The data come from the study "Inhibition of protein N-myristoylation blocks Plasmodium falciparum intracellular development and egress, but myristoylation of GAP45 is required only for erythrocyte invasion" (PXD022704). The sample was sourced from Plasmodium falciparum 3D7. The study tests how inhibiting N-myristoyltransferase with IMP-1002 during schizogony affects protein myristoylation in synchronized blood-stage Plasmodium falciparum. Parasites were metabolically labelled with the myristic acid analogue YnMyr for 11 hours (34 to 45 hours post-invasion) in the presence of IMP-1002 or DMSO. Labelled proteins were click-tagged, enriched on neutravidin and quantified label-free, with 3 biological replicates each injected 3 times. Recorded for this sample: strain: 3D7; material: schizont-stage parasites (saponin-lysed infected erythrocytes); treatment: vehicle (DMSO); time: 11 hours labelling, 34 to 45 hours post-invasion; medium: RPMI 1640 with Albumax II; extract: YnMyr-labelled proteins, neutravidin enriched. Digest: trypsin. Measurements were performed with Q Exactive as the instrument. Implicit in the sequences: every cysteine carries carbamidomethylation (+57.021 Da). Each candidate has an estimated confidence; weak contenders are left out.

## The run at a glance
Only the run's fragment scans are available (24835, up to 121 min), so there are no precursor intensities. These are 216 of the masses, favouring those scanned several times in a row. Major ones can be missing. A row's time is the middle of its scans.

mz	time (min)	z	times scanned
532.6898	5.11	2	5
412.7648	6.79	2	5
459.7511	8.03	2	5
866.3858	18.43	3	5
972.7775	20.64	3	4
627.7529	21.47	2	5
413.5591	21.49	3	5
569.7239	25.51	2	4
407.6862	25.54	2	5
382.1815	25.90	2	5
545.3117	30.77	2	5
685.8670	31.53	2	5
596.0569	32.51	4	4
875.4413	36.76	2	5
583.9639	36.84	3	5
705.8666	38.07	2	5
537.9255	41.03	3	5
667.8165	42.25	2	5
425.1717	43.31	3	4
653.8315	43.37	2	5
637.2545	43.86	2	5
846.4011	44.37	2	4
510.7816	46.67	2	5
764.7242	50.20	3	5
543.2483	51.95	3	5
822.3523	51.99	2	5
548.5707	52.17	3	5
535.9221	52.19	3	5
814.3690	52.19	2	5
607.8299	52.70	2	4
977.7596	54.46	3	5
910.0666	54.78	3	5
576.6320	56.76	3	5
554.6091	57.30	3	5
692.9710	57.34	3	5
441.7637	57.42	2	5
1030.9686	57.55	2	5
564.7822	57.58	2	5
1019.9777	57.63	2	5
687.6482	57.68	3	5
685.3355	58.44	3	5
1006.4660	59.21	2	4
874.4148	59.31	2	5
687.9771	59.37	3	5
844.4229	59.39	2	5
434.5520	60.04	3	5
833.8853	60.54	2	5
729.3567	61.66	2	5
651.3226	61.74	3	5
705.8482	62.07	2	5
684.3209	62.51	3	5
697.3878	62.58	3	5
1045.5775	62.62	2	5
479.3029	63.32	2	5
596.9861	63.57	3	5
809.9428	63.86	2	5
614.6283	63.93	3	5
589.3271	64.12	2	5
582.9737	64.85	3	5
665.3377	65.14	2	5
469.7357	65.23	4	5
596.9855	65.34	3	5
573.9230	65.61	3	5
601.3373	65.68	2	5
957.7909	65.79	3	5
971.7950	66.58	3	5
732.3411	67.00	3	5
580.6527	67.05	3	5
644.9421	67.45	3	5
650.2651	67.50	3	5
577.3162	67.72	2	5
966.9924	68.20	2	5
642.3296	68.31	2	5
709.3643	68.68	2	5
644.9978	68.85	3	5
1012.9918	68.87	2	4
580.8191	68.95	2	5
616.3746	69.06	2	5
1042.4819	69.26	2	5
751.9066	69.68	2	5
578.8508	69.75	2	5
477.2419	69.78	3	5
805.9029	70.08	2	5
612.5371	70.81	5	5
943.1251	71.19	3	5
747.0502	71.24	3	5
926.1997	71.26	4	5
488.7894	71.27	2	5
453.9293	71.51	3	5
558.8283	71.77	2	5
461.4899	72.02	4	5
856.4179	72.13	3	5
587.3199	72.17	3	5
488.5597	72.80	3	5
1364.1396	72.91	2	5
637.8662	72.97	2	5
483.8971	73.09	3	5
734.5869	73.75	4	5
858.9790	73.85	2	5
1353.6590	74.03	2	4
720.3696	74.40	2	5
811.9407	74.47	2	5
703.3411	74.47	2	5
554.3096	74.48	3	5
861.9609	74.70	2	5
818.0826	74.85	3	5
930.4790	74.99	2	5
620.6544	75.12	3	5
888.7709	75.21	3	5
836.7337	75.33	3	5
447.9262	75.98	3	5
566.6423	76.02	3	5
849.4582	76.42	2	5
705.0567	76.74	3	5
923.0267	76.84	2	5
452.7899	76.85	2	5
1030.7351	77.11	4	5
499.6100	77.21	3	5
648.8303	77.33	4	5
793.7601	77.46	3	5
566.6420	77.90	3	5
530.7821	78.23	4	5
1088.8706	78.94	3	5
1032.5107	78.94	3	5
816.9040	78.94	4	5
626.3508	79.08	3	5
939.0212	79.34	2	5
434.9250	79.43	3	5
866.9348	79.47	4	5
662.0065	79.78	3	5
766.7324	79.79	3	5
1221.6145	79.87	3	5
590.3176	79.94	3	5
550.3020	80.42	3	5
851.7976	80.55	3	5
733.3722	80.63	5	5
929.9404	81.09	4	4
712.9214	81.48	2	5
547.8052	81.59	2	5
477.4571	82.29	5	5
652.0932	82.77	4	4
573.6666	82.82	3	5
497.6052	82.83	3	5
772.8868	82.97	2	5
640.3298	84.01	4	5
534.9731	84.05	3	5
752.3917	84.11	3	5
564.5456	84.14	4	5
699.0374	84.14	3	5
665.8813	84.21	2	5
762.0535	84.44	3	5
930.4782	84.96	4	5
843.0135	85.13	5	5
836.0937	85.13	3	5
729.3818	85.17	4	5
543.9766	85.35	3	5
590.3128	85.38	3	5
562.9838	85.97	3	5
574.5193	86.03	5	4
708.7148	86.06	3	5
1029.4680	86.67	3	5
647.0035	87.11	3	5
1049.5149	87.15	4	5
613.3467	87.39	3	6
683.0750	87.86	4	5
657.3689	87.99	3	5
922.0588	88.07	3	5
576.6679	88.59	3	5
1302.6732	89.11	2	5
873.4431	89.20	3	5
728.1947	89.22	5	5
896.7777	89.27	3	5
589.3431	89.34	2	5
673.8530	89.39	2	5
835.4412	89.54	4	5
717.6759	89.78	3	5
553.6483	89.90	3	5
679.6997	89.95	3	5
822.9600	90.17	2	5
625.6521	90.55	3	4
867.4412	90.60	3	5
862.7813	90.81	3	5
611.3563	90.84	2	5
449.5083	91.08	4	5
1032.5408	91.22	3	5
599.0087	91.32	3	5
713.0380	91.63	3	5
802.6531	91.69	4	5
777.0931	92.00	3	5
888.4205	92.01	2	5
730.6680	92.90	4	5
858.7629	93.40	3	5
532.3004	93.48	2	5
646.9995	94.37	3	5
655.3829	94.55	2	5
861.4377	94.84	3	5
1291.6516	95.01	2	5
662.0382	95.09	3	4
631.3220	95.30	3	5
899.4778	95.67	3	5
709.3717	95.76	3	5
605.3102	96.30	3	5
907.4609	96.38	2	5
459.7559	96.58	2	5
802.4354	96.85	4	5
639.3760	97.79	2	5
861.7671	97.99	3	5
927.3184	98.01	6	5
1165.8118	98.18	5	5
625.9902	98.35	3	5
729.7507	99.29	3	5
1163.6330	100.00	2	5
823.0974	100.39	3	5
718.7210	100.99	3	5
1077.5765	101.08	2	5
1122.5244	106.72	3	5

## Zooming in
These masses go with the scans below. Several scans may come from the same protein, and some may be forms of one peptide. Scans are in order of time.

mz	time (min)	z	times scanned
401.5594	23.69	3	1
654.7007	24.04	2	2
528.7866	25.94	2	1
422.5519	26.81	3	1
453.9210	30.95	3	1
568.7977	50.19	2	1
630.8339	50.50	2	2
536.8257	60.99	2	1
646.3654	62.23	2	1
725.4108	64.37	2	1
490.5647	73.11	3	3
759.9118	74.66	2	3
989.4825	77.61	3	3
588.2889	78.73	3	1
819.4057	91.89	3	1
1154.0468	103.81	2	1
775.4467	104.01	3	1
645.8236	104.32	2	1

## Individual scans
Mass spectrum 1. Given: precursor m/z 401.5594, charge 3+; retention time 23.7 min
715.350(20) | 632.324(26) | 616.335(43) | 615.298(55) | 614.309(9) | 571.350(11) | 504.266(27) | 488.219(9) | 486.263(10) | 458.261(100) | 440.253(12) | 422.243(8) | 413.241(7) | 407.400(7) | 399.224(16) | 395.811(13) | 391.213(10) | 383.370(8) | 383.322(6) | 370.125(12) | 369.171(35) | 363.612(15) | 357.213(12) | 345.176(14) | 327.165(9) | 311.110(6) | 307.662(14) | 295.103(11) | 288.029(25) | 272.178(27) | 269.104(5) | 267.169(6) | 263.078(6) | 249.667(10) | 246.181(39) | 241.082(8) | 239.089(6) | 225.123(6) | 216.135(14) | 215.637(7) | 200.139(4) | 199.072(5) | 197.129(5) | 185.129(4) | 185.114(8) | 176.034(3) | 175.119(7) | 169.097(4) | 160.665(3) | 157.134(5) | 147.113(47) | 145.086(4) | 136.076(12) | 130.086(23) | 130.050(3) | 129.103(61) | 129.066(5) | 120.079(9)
Ion assignments:
147.113  y1
246.181  y2
504.266  y4
632.324  y5
216.135  b2
345.176  b3
458.261  b4
571.350  b5
129.103  y1-H2O
130.086  y1-NH3
357.213  y3-H2O
614.309  y5-H2O
615.298  y5-NH3
307.662  y5-H2O++
327.165  b3-H2O
440.253  b4-H2O
Peptide call: SKELIQEEVK
How sure: confident
Also possible: none

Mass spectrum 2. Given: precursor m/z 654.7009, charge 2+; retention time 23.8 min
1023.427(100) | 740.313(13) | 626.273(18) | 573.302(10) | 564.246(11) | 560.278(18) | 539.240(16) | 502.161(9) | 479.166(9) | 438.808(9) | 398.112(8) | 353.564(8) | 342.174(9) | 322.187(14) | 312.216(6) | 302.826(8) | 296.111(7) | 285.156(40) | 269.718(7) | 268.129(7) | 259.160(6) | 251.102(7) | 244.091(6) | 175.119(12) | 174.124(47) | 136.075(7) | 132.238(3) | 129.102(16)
Ion assignments: none
Peptide call: unidentified

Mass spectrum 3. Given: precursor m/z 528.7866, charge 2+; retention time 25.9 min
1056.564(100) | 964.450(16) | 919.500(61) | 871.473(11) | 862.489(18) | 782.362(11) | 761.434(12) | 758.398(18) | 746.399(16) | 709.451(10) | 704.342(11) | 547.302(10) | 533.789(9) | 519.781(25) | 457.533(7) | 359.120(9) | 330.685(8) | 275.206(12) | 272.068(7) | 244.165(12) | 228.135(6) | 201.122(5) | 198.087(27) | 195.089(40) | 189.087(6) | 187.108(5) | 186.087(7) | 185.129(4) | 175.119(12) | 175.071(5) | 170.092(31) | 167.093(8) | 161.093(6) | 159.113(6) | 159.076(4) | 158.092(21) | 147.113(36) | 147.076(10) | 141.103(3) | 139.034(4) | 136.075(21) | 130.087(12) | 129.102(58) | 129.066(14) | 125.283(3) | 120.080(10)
Ion assignments:
175.119  y1
547.302  y4
761.434  y6
862.489  y7
919.500  y8
195.089  b2
158.092  y1-NH3
167.093  a2
519.781  prec-H2O++
1056.564  prec
Peptide call: HGTTILCVR
How sure: leaning
Also possible: none

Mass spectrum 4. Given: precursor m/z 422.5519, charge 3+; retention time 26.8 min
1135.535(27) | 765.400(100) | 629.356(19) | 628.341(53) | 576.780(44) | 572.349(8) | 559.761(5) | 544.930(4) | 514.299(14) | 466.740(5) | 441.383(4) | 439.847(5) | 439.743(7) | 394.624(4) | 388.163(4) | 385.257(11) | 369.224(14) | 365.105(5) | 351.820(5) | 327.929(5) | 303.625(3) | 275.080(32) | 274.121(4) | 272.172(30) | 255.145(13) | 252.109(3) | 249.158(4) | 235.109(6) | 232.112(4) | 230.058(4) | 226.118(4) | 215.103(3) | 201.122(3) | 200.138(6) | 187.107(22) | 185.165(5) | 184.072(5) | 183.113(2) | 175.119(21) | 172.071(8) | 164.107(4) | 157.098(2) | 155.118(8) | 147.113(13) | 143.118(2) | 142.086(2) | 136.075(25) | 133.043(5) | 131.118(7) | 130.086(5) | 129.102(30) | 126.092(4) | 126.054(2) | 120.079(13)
Ion assignments:
175.119  y1
272.172  y2
385.257  y3
514.299  y4
628.341  y5
765.400  y6
439.743  y7++
576.780  y9++
274.121  b2
388.163  b3
255.145  y2-NH3
1135.535  y9-NH3
252.109  int(HN)
275.080  int(CN)
133.043  imm C(cam)
Peptide call: ICNIHNELPR
How sure: confident
Also possible: none

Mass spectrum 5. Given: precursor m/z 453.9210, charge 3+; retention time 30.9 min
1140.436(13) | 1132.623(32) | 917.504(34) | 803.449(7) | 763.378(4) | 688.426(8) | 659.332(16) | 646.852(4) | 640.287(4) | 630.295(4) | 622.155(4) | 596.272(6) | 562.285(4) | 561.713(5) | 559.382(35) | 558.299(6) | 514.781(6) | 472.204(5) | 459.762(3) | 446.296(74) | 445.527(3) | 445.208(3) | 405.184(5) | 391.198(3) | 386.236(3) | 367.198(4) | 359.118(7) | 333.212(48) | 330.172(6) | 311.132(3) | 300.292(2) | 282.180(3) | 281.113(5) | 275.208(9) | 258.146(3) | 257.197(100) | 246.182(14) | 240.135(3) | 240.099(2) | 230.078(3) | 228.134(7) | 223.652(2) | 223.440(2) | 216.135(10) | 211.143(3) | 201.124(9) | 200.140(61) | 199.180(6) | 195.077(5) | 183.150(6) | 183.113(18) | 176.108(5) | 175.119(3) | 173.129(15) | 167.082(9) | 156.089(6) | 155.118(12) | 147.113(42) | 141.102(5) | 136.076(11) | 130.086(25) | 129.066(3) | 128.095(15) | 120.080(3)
Ion assignments:
147.113  y1
246.182  y2
333.212  y3
446.296  y4
223.652  y4++
559.382  y5
688.426  y6
803.449  y7
1132.623  y10
228.134  b2
130.086  y1-NH3
514.781  y9-NH3++
558.299  y10-NH3++
200.140  a2
173.129  int(LS-CO)
183.113  int(LS-H2O)
201.124  int(LS)
216.135  int(SK)
230.078  int(ND)
359.118  int(NDE)
445.208  int(SKND)
472.204  int(NDEI)
Peptide call: NLSKNDEIISVK
How sure: confident
Also possible: none

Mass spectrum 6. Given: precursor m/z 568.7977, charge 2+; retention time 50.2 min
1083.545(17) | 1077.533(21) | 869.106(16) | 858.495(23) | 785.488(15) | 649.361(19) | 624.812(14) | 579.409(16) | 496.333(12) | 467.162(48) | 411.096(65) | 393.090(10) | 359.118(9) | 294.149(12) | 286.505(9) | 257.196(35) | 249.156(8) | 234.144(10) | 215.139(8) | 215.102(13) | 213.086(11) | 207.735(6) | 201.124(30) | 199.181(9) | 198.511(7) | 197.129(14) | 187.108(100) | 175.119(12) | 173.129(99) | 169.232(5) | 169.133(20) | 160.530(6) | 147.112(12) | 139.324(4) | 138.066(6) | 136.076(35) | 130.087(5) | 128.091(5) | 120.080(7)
Ion assignments: none
Peptide call: no reliable match

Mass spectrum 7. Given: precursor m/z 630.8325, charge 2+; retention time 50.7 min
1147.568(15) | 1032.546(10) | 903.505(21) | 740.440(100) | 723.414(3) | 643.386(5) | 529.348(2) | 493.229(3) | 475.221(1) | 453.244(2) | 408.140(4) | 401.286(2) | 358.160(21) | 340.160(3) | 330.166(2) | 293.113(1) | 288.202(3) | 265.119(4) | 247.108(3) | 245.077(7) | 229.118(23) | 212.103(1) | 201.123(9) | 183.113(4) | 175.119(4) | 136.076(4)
Ion assignments:
175.119  y1
288.202  y2
401.286  y3
529.348  y4
643.386  y5
740.440  y6
903.505  y7
1032.546  y8
1147.568  y9
229.118  b2
358.160  b3
723.414  y6-NH3
201.123  a2
330.166  a3
212.103  int(PN)
245.077  int(DE)
265.119  int(EY-CO)
293.113  int(EY)
340.160  int(PNQ)
408.140  int(DEY)
453.244  int(PNQL)
136.076  imm Y
Peptide call: IDEYPNQLLR
How sure: confident
Also possible: none

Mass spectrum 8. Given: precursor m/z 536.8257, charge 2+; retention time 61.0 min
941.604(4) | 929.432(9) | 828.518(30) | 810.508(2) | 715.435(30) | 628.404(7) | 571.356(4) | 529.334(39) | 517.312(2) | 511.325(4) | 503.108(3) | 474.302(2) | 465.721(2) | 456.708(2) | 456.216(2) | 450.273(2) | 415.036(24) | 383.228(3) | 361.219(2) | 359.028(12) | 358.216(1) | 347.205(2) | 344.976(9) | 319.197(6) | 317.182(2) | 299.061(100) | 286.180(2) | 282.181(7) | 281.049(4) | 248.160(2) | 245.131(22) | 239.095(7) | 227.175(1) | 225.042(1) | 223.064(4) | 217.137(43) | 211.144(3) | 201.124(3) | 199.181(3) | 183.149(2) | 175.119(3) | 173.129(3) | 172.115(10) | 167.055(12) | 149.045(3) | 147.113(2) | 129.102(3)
Ion assignments:
147.113  y1
248.160  y2
319.197  y3
529.334  y5
628.404  y6
715.435  y7
828.518  y8
941.604  y9
245.131  b2
358.216  b3
129.102  y1-H2O
511.325  y5-H2O
810.508  y8-H2O
217.137  a2
173.129  int(IS-CO)
183.149  int(PL-CO)
199.181  int(LI-CO)
201.124  int(IS)
211.144  int(PL)
227.175  int(LI)
282.181  int(PLA)
383.228  int(PLAT)
Peptide call: MLISVPLATK
How sure: confident
Also possible: none

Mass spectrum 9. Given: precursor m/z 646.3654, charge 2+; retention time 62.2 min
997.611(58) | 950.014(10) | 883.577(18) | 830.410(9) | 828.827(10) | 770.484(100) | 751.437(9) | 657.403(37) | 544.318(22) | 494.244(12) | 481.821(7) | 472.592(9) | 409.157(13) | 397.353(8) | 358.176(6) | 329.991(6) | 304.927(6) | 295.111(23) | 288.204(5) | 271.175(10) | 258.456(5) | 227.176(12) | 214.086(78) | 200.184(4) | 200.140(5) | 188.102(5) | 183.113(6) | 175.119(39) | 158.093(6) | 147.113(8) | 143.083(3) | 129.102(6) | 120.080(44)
Ion assignments:
175.119  y1
288.204  y2
544.318  y4
657.403  y5
770.484  y6
883.577  y7
997.611  y8
295.111  b2
409.157  b3
158.093  y1-NH3
271.175  y2-NH3
227.176  int(IL)
120.080  imm F
Peptide call: FM[Oxidation]NILIQQLR
How sure: confident
Also possible: none

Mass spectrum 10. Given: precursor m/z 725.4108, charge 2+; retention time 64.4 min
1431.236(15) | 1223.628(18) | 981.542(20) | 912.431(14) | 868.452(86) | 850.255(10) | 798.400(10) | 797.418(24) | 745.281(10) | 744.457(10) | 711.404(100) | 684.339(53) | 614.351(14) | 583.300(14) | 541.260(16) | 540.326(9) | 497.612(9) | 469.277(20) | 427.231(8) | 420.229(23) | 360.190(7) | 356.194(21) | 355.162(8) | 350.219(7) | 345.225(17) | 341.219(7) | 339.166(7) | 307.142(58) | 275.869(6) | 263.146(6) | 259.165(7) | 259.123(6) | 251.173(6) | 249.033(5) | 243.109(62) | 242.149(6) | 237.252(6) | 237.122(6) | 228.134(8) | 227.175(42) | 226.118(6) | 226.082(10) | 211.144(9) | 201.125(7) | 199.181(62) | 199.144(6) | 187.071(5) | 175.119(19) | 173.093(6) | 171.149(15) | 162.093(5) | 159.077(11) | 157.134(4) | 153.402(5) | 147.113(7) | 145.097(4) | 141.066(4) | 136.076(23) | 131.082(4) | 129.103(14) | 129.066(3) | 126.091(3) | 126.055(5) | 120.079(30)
Ion assignments:
147.113  y1
307.142  y2
420.229  y3
583.300  y4
684.339  y5
797.418  y6
868.452  y7
981.542  y8
1223.628  y10
227.175  b2
341.219  b3
469.277  b4
129.103  y1-H2O
199.181  a2
228.134  int(LN)
242.149  int(QL)
243.109  int(NQ)
356.194  int(LNQ)
427.231  int(NQLA)
136.076  imm Y
Peptide call: ILNQLAITYICK
How sure: confident
Also possible: none

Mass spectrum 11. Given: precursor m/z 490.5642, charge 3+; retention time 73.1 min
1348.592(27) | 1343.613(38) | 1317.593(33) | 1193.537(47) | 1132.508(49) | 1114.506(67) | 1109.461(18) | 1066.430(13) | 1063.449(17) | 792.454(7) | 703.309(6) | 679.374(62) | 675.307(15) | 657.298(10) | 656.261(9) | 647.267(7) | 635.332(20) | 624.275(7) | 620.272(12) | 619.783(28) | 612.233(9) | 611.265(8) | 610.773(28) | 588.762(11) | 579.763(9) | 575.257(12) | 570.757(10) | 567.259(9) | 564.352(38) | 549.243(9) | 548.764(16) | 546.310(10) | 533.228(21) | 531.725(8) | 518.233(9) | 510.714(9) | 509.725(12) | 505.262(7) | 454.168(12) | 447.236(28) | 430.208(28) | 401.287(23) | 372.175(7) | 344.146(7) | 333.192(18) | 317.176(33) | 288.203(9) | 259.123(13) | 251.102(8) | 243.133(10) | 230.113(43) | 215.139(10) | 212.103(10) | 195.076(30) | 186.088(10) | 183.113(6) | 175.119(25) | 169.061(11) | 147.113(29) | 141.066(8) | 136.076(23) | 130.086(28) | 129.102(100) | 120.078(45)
Ion assignments: none
Peptide call: unassigned

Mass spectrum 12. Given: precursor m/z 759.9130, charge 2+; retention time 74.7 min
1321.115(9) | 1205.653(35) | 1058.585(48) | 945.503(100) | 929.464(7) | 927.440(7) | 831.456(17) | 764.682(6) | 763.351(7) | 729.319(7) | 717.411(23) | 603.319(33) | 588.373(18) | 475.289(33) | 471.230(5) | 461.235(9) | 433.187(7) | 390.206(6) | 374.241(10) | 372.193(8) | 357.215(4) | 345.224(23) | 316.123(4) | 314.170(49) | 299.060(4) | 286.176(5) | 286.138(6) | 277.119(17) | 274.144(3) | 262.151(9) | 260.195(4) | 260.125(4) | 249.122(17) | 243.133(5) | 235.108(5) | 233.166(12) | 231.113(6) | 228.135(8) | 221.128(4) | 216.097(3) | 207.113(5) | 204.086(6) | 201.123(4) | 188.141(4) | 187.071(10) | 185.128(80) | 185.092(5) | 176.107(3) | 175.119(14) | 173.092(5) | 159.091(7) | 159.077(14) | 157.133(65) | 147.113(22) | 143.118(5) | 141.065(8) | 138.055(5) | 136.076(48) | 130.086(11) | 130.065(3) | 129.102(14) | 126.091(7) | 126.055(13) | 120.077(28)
Ion assignments:
147.113  y1
260.195  y2
374.241  y3
475.289  y4
588.373  y5
717.411  y6
831.456  y7
945.503  y8
1058.585  y9
1205.653  y10
603.319  y10++
185.128  b2
314.170  b3
461.235  b4
129.102  y1-H2O
130.086  y1-NH3
357.215  y3-NH3
157.133  a2
286.176  a3
216.097  int(TN)
228.135  int(LN)
243.133  int(LE)
249.122  int(EF-CO)
277.119  int(EF)
Peptide call: ALEFLNNELTNIK
How sure: confident
Also possible: none

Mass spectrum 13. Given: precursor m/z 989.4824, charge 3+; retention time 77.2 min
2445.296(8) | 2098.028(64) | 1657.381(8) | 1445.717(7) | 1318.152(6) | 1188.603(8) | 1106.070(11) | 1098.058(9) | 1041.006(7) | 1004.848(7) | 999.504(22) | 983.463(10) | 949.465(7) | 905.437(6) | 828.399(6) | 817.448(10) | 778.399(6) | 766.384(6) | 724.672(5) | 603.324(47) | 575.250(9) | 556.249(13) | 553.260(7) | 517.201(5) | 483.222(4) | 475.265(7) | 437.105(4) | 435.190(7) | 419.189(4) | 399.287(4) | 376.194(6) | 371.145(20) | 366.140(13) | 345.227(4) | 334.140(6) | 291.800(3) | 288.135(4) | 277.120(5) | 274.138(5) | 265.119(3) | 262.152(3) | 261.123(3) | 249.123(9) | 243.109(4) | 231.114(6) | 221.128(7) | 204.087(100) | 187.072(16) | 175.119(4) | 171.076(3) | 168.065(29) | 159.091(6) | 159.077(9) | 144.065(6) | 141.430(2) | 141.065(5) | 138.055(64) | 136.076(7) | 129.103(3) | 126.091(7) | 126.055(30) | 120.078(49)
Ion assignments: none
Peptide call: no confident match

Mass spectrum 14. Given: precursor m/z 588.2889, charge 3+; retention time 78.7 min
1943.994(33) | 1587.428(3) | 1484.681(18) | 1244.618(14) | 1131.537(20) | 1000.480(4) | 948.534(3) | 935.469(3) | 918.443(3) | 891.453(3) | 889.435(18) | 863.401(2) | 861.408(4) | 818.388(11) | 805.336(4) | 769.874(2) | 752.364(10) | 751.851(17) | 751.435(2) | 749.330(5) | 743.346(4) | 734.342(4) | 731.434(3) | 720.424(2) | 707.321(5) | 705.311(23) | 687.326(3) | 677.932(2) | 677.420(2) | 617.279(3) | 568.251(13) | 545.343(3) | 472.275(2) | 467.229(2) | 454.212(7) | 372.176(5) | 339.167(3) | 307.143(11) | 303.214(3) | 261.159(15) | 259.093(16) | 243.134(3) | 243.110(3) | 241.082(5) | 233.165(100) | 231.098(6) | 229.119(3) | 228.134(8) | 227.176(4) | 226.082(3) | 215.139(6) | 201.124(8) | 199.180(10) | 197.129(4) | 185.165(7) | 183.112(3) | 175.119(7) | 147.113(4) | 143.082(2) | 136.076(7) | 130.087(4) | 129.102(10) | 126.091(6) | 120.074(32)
Ion assignments:
147.113  y1
307.143  y2
454.212  y3
568.251  y4
705.311  y5
818.388  y6
889.435  y7
1131.537  y9
1244.618  y10
687.326  y11++
751.851  y12++
261.159  b2
129.102  y1-H2O
130.087  y1-NH3
1484.681  y12-H2O
743.346  y12-NH3++
233.165  a2
215.139  int(IE-CO)
228.134  int(LN)
231.098  int(EE-CO)
241.082  int(EE-H2O)
243.110  int(NQ)
243.134  int(IE)
259.093  int(EE)
372.176  int(IEE)
Peptide call: FIEELNQALHNFCK
How sure: confident
Also possible: none

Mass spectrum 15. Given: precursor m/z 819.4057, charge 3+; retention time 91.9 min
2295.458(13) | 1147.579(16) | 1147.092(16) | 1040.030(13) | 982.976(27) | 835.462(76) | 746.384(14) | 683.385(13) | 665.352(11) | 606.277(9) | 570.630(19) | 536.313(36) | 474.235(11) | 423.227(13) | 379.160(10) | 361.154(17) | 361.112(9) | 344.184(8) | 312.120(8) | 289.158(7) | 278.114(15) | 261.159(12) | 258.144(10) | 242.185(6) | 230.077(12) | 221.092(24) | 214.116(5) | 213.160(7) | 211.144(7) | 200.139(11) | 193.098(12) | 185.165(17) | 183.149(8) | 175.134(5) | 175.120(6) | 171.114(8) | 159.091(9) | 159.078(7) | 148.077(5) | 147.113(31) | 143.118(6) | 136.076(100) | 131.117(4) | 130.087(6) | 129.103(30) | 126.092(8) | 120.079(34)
Ion assignments:
147.113  y1
423.227  y3
536.313  y4
665.352  y5
835.462  y7
746.384  y13++
982.976  y17++
1147.092  y21++
221.092  b2
278.114  b3
379.160  b4
129.103  y1-H2O
130.087  y1-NH3
258.144  y2-H2O
361.154  b4-H2O
474.235  b5-H2O
193.098  a2
143.118  int(AV-CO)
159.078  int(GT)
171.114  int(AV)
230.077  int(DN)
242.185  int(LK)
261.159  int(LF)
120.079  imm F
136.076  imm Y
Peptide call: YGGTLMDNLKDGNELAVELFEK
How sure: confident
Also possible: none

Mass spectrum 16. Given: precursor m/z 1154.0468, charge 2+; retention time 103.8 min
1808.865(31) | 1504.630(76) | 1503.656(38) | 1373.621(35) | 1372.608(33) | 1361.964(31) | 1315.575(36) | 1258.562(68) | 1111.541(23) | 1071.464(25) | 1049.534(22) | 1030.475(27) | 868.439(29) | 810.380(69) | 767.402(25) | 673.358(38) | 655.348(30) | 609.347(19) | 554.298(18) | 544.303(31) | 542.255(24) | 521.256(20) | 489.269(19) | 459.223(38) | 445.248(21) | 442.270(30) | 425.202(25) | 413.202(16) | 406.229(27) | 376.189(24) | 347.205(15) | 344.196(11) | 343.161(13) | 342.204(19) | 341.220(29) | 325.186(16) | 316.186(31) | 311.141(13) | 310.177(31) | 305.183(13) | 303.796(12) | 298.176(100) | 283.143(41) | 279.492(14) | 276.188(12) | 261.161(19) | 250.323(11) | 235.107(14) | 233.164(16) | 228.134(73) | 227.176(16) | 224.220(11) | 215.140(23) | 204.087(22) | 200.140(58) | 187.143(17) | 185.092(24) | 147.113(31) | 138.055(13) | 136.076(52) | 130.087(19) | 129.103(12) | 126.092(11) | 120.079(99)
Ion assignments:
147.113  y1
305.183  y3
406.229  y4
521.256  y5
810.380  y8
1030.475  y10
1258.562  y12
1315.575  y13
1372.608  y14
1503.656  y15
316.186  b3
544.303  b5
1049.534  b10
129.103  y1-H2O
130.087  y1-NH3
185.092  b2-H2O
298.176  b3-H2O
673.358  b6-H2O
187.143  int(TL-CO)
215.140  int(TL)
227.176  int(LL)
233.164  int(FI-CO)
261.161  int(FI)
342.204  int(LLD)
376.189  int(LDF)
489.269  int(LLDF)
120.079  imm F
136.076  imm Y
1373.621  y14 13C
Peptide call: TTLLDFIMGGPMGYTSTDTGTK
How sure: confident
Also possible: none

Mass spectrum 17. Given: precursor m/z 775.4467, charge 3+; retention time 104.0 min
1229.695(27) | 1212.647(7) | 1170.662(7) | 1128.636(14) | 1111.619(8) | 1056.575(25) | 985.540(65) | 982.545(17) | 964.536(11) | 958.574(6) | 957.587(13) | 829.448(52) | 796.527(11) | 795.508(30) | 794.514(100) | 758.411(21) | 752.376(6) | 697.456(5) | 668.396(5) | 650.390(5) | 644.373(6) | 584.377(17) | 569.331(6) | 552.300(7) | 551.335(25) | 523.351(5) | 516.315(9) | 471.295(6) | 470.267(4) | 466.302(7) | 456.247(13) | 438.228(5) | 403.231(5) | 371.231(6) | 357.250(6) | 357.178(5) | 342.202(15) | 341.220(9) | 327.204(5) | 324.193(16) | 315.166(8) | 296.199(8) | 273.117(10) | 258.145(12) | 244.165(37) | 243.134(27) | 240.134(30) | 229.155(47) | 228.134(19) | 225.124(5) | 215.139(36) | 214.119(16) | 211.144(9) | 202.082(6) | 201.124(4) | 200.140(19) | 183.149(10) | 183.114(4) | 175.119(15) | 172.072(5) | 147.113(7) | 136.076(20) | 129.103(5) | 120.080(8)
Ion assignments:
147.113  y1
244.165  y2
357.250  y3
471.295  y4
584.377  y5
697.456  y6
794.514  y7
957.587  y8
1128.636  y10
1229.695  y11
243.134  b2
342.202  b3
456.247  b4
569.331  b5
668.396  b6
982.545  b9
129.103  y1-H2O
1111.619  y10-NH3
1212.647  y11-NH3
225.124  b2-H2O
324.193  b3-H2O
438.228  b4-H2O
552.300  b5-NH3
650.390  b6-H2O
964.536  b9-H2O
215.139  a2
172.072  int(GN)
183.149  int(PI-CO)
200.140  int(NI-CO)
202.082  int(SN)
211.144  int(PI)
214.119  int(VN)
228.134  int(NI)
273.117  int(TGN)
315.166  int(SNL)
327.204  int(LVN)
341.220  int(NLL)
136.076  imm Y
Peptide call: ELVNIVSNLLTGNYPILNLPK
How sure: confident
Also possible: none

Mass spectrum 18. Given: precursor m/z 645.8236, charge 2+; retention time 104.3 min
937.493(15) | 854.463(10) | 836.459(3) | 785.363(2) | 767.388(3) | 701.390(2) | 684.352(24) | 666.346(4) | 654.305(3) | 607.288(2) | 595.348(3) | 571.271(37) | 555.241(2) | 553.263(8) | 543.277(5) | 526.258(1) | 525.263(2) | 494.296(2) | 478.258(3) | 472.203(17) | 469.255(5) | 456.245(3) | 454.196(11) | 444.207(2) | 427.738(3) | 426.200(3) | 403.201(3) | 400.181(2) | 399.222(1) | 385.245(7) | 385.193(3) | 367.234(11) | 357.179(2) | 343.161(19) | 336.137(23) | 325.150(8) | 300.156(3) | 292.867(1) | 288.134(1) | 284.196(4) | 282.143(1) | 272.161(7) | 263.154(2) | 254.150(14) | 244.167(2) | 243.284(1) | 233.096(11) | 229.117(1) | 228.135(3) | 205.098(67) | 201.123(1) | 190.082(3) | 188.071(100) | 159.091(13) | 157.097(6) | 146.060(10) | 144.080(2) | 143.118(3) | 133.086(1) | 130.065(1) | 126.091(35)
Ion assignments: none
Peptide call: no confident match

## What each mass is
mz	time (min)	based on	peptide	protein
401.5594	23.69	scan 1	SKELIQEEVK	Dynamin-like protein, putative (Q8I5M3)
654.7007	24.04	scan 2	unknown	-
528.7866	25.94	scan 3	HGTTILCVR (uncertain)	ATP-dependent protease subunit ClpQ (Q8I5B6), if the peptide is right
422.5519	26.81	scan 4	ICNIHNELPR	Dynamin-like protein, putative (Q8I5M3)
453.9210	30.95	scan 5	NLSKNDEIISVK	Dynamin-like protein, putative (Q8I5M3)
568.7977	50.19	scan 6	unknown	-
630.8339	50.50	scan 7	IDEYPNQLLR	ATP-dependent protease subunit ClpQ (Q8I5B6)
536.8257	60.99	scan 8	MLISVPLATK	Dynamin-like protein, putative (Q8I5M3)
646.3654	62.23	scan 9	FM[Oxidation]NILIQQLR	Dynamin-like protein, putative (Q8I5M3)
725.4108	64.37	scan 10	ILNQLAITYICK	Dynamin-like protein, putative (Q8I5M3)
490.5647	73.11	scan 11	unknown	-
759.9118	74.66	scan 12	ALEFLNNELTNIK	Dynamin-like protein, putative (Q8I5M3)
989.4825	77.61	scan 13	unknown	-
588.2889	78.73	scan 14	FIEELNQALHNFCK	Dynamin-like protein, putative (Q8I5M3)
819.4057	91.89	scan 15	YGGTLMDNLKDGNELAVELFEK	Dynamin-like protein, putative (Q8I5M3)
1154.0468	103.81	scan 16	TTLLDFIMGGPMGYTSTDTGTK	Dynamin-like protein, putative (Q8I5M3)
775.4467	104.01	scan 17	ELVNIVSNLLTGNYPILNLPK	Dynamin-like protein, putative (Q8I5M3)
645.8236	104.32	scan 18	unknown	-

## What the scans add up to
- Scans 1, 4, 5, 8, 9, 10, 12, 14, 15, 16 and 17: 11 peptides of Dynamin-like protein, putative (PF3D7_1218500, Q8I5M3). These scans cover residues 51-60, 72-93, 232-244, 341-350, 392-412, 421-442, 634-645, 703-714, 814-827, 908-917 and 925-934 of its 1061 residues.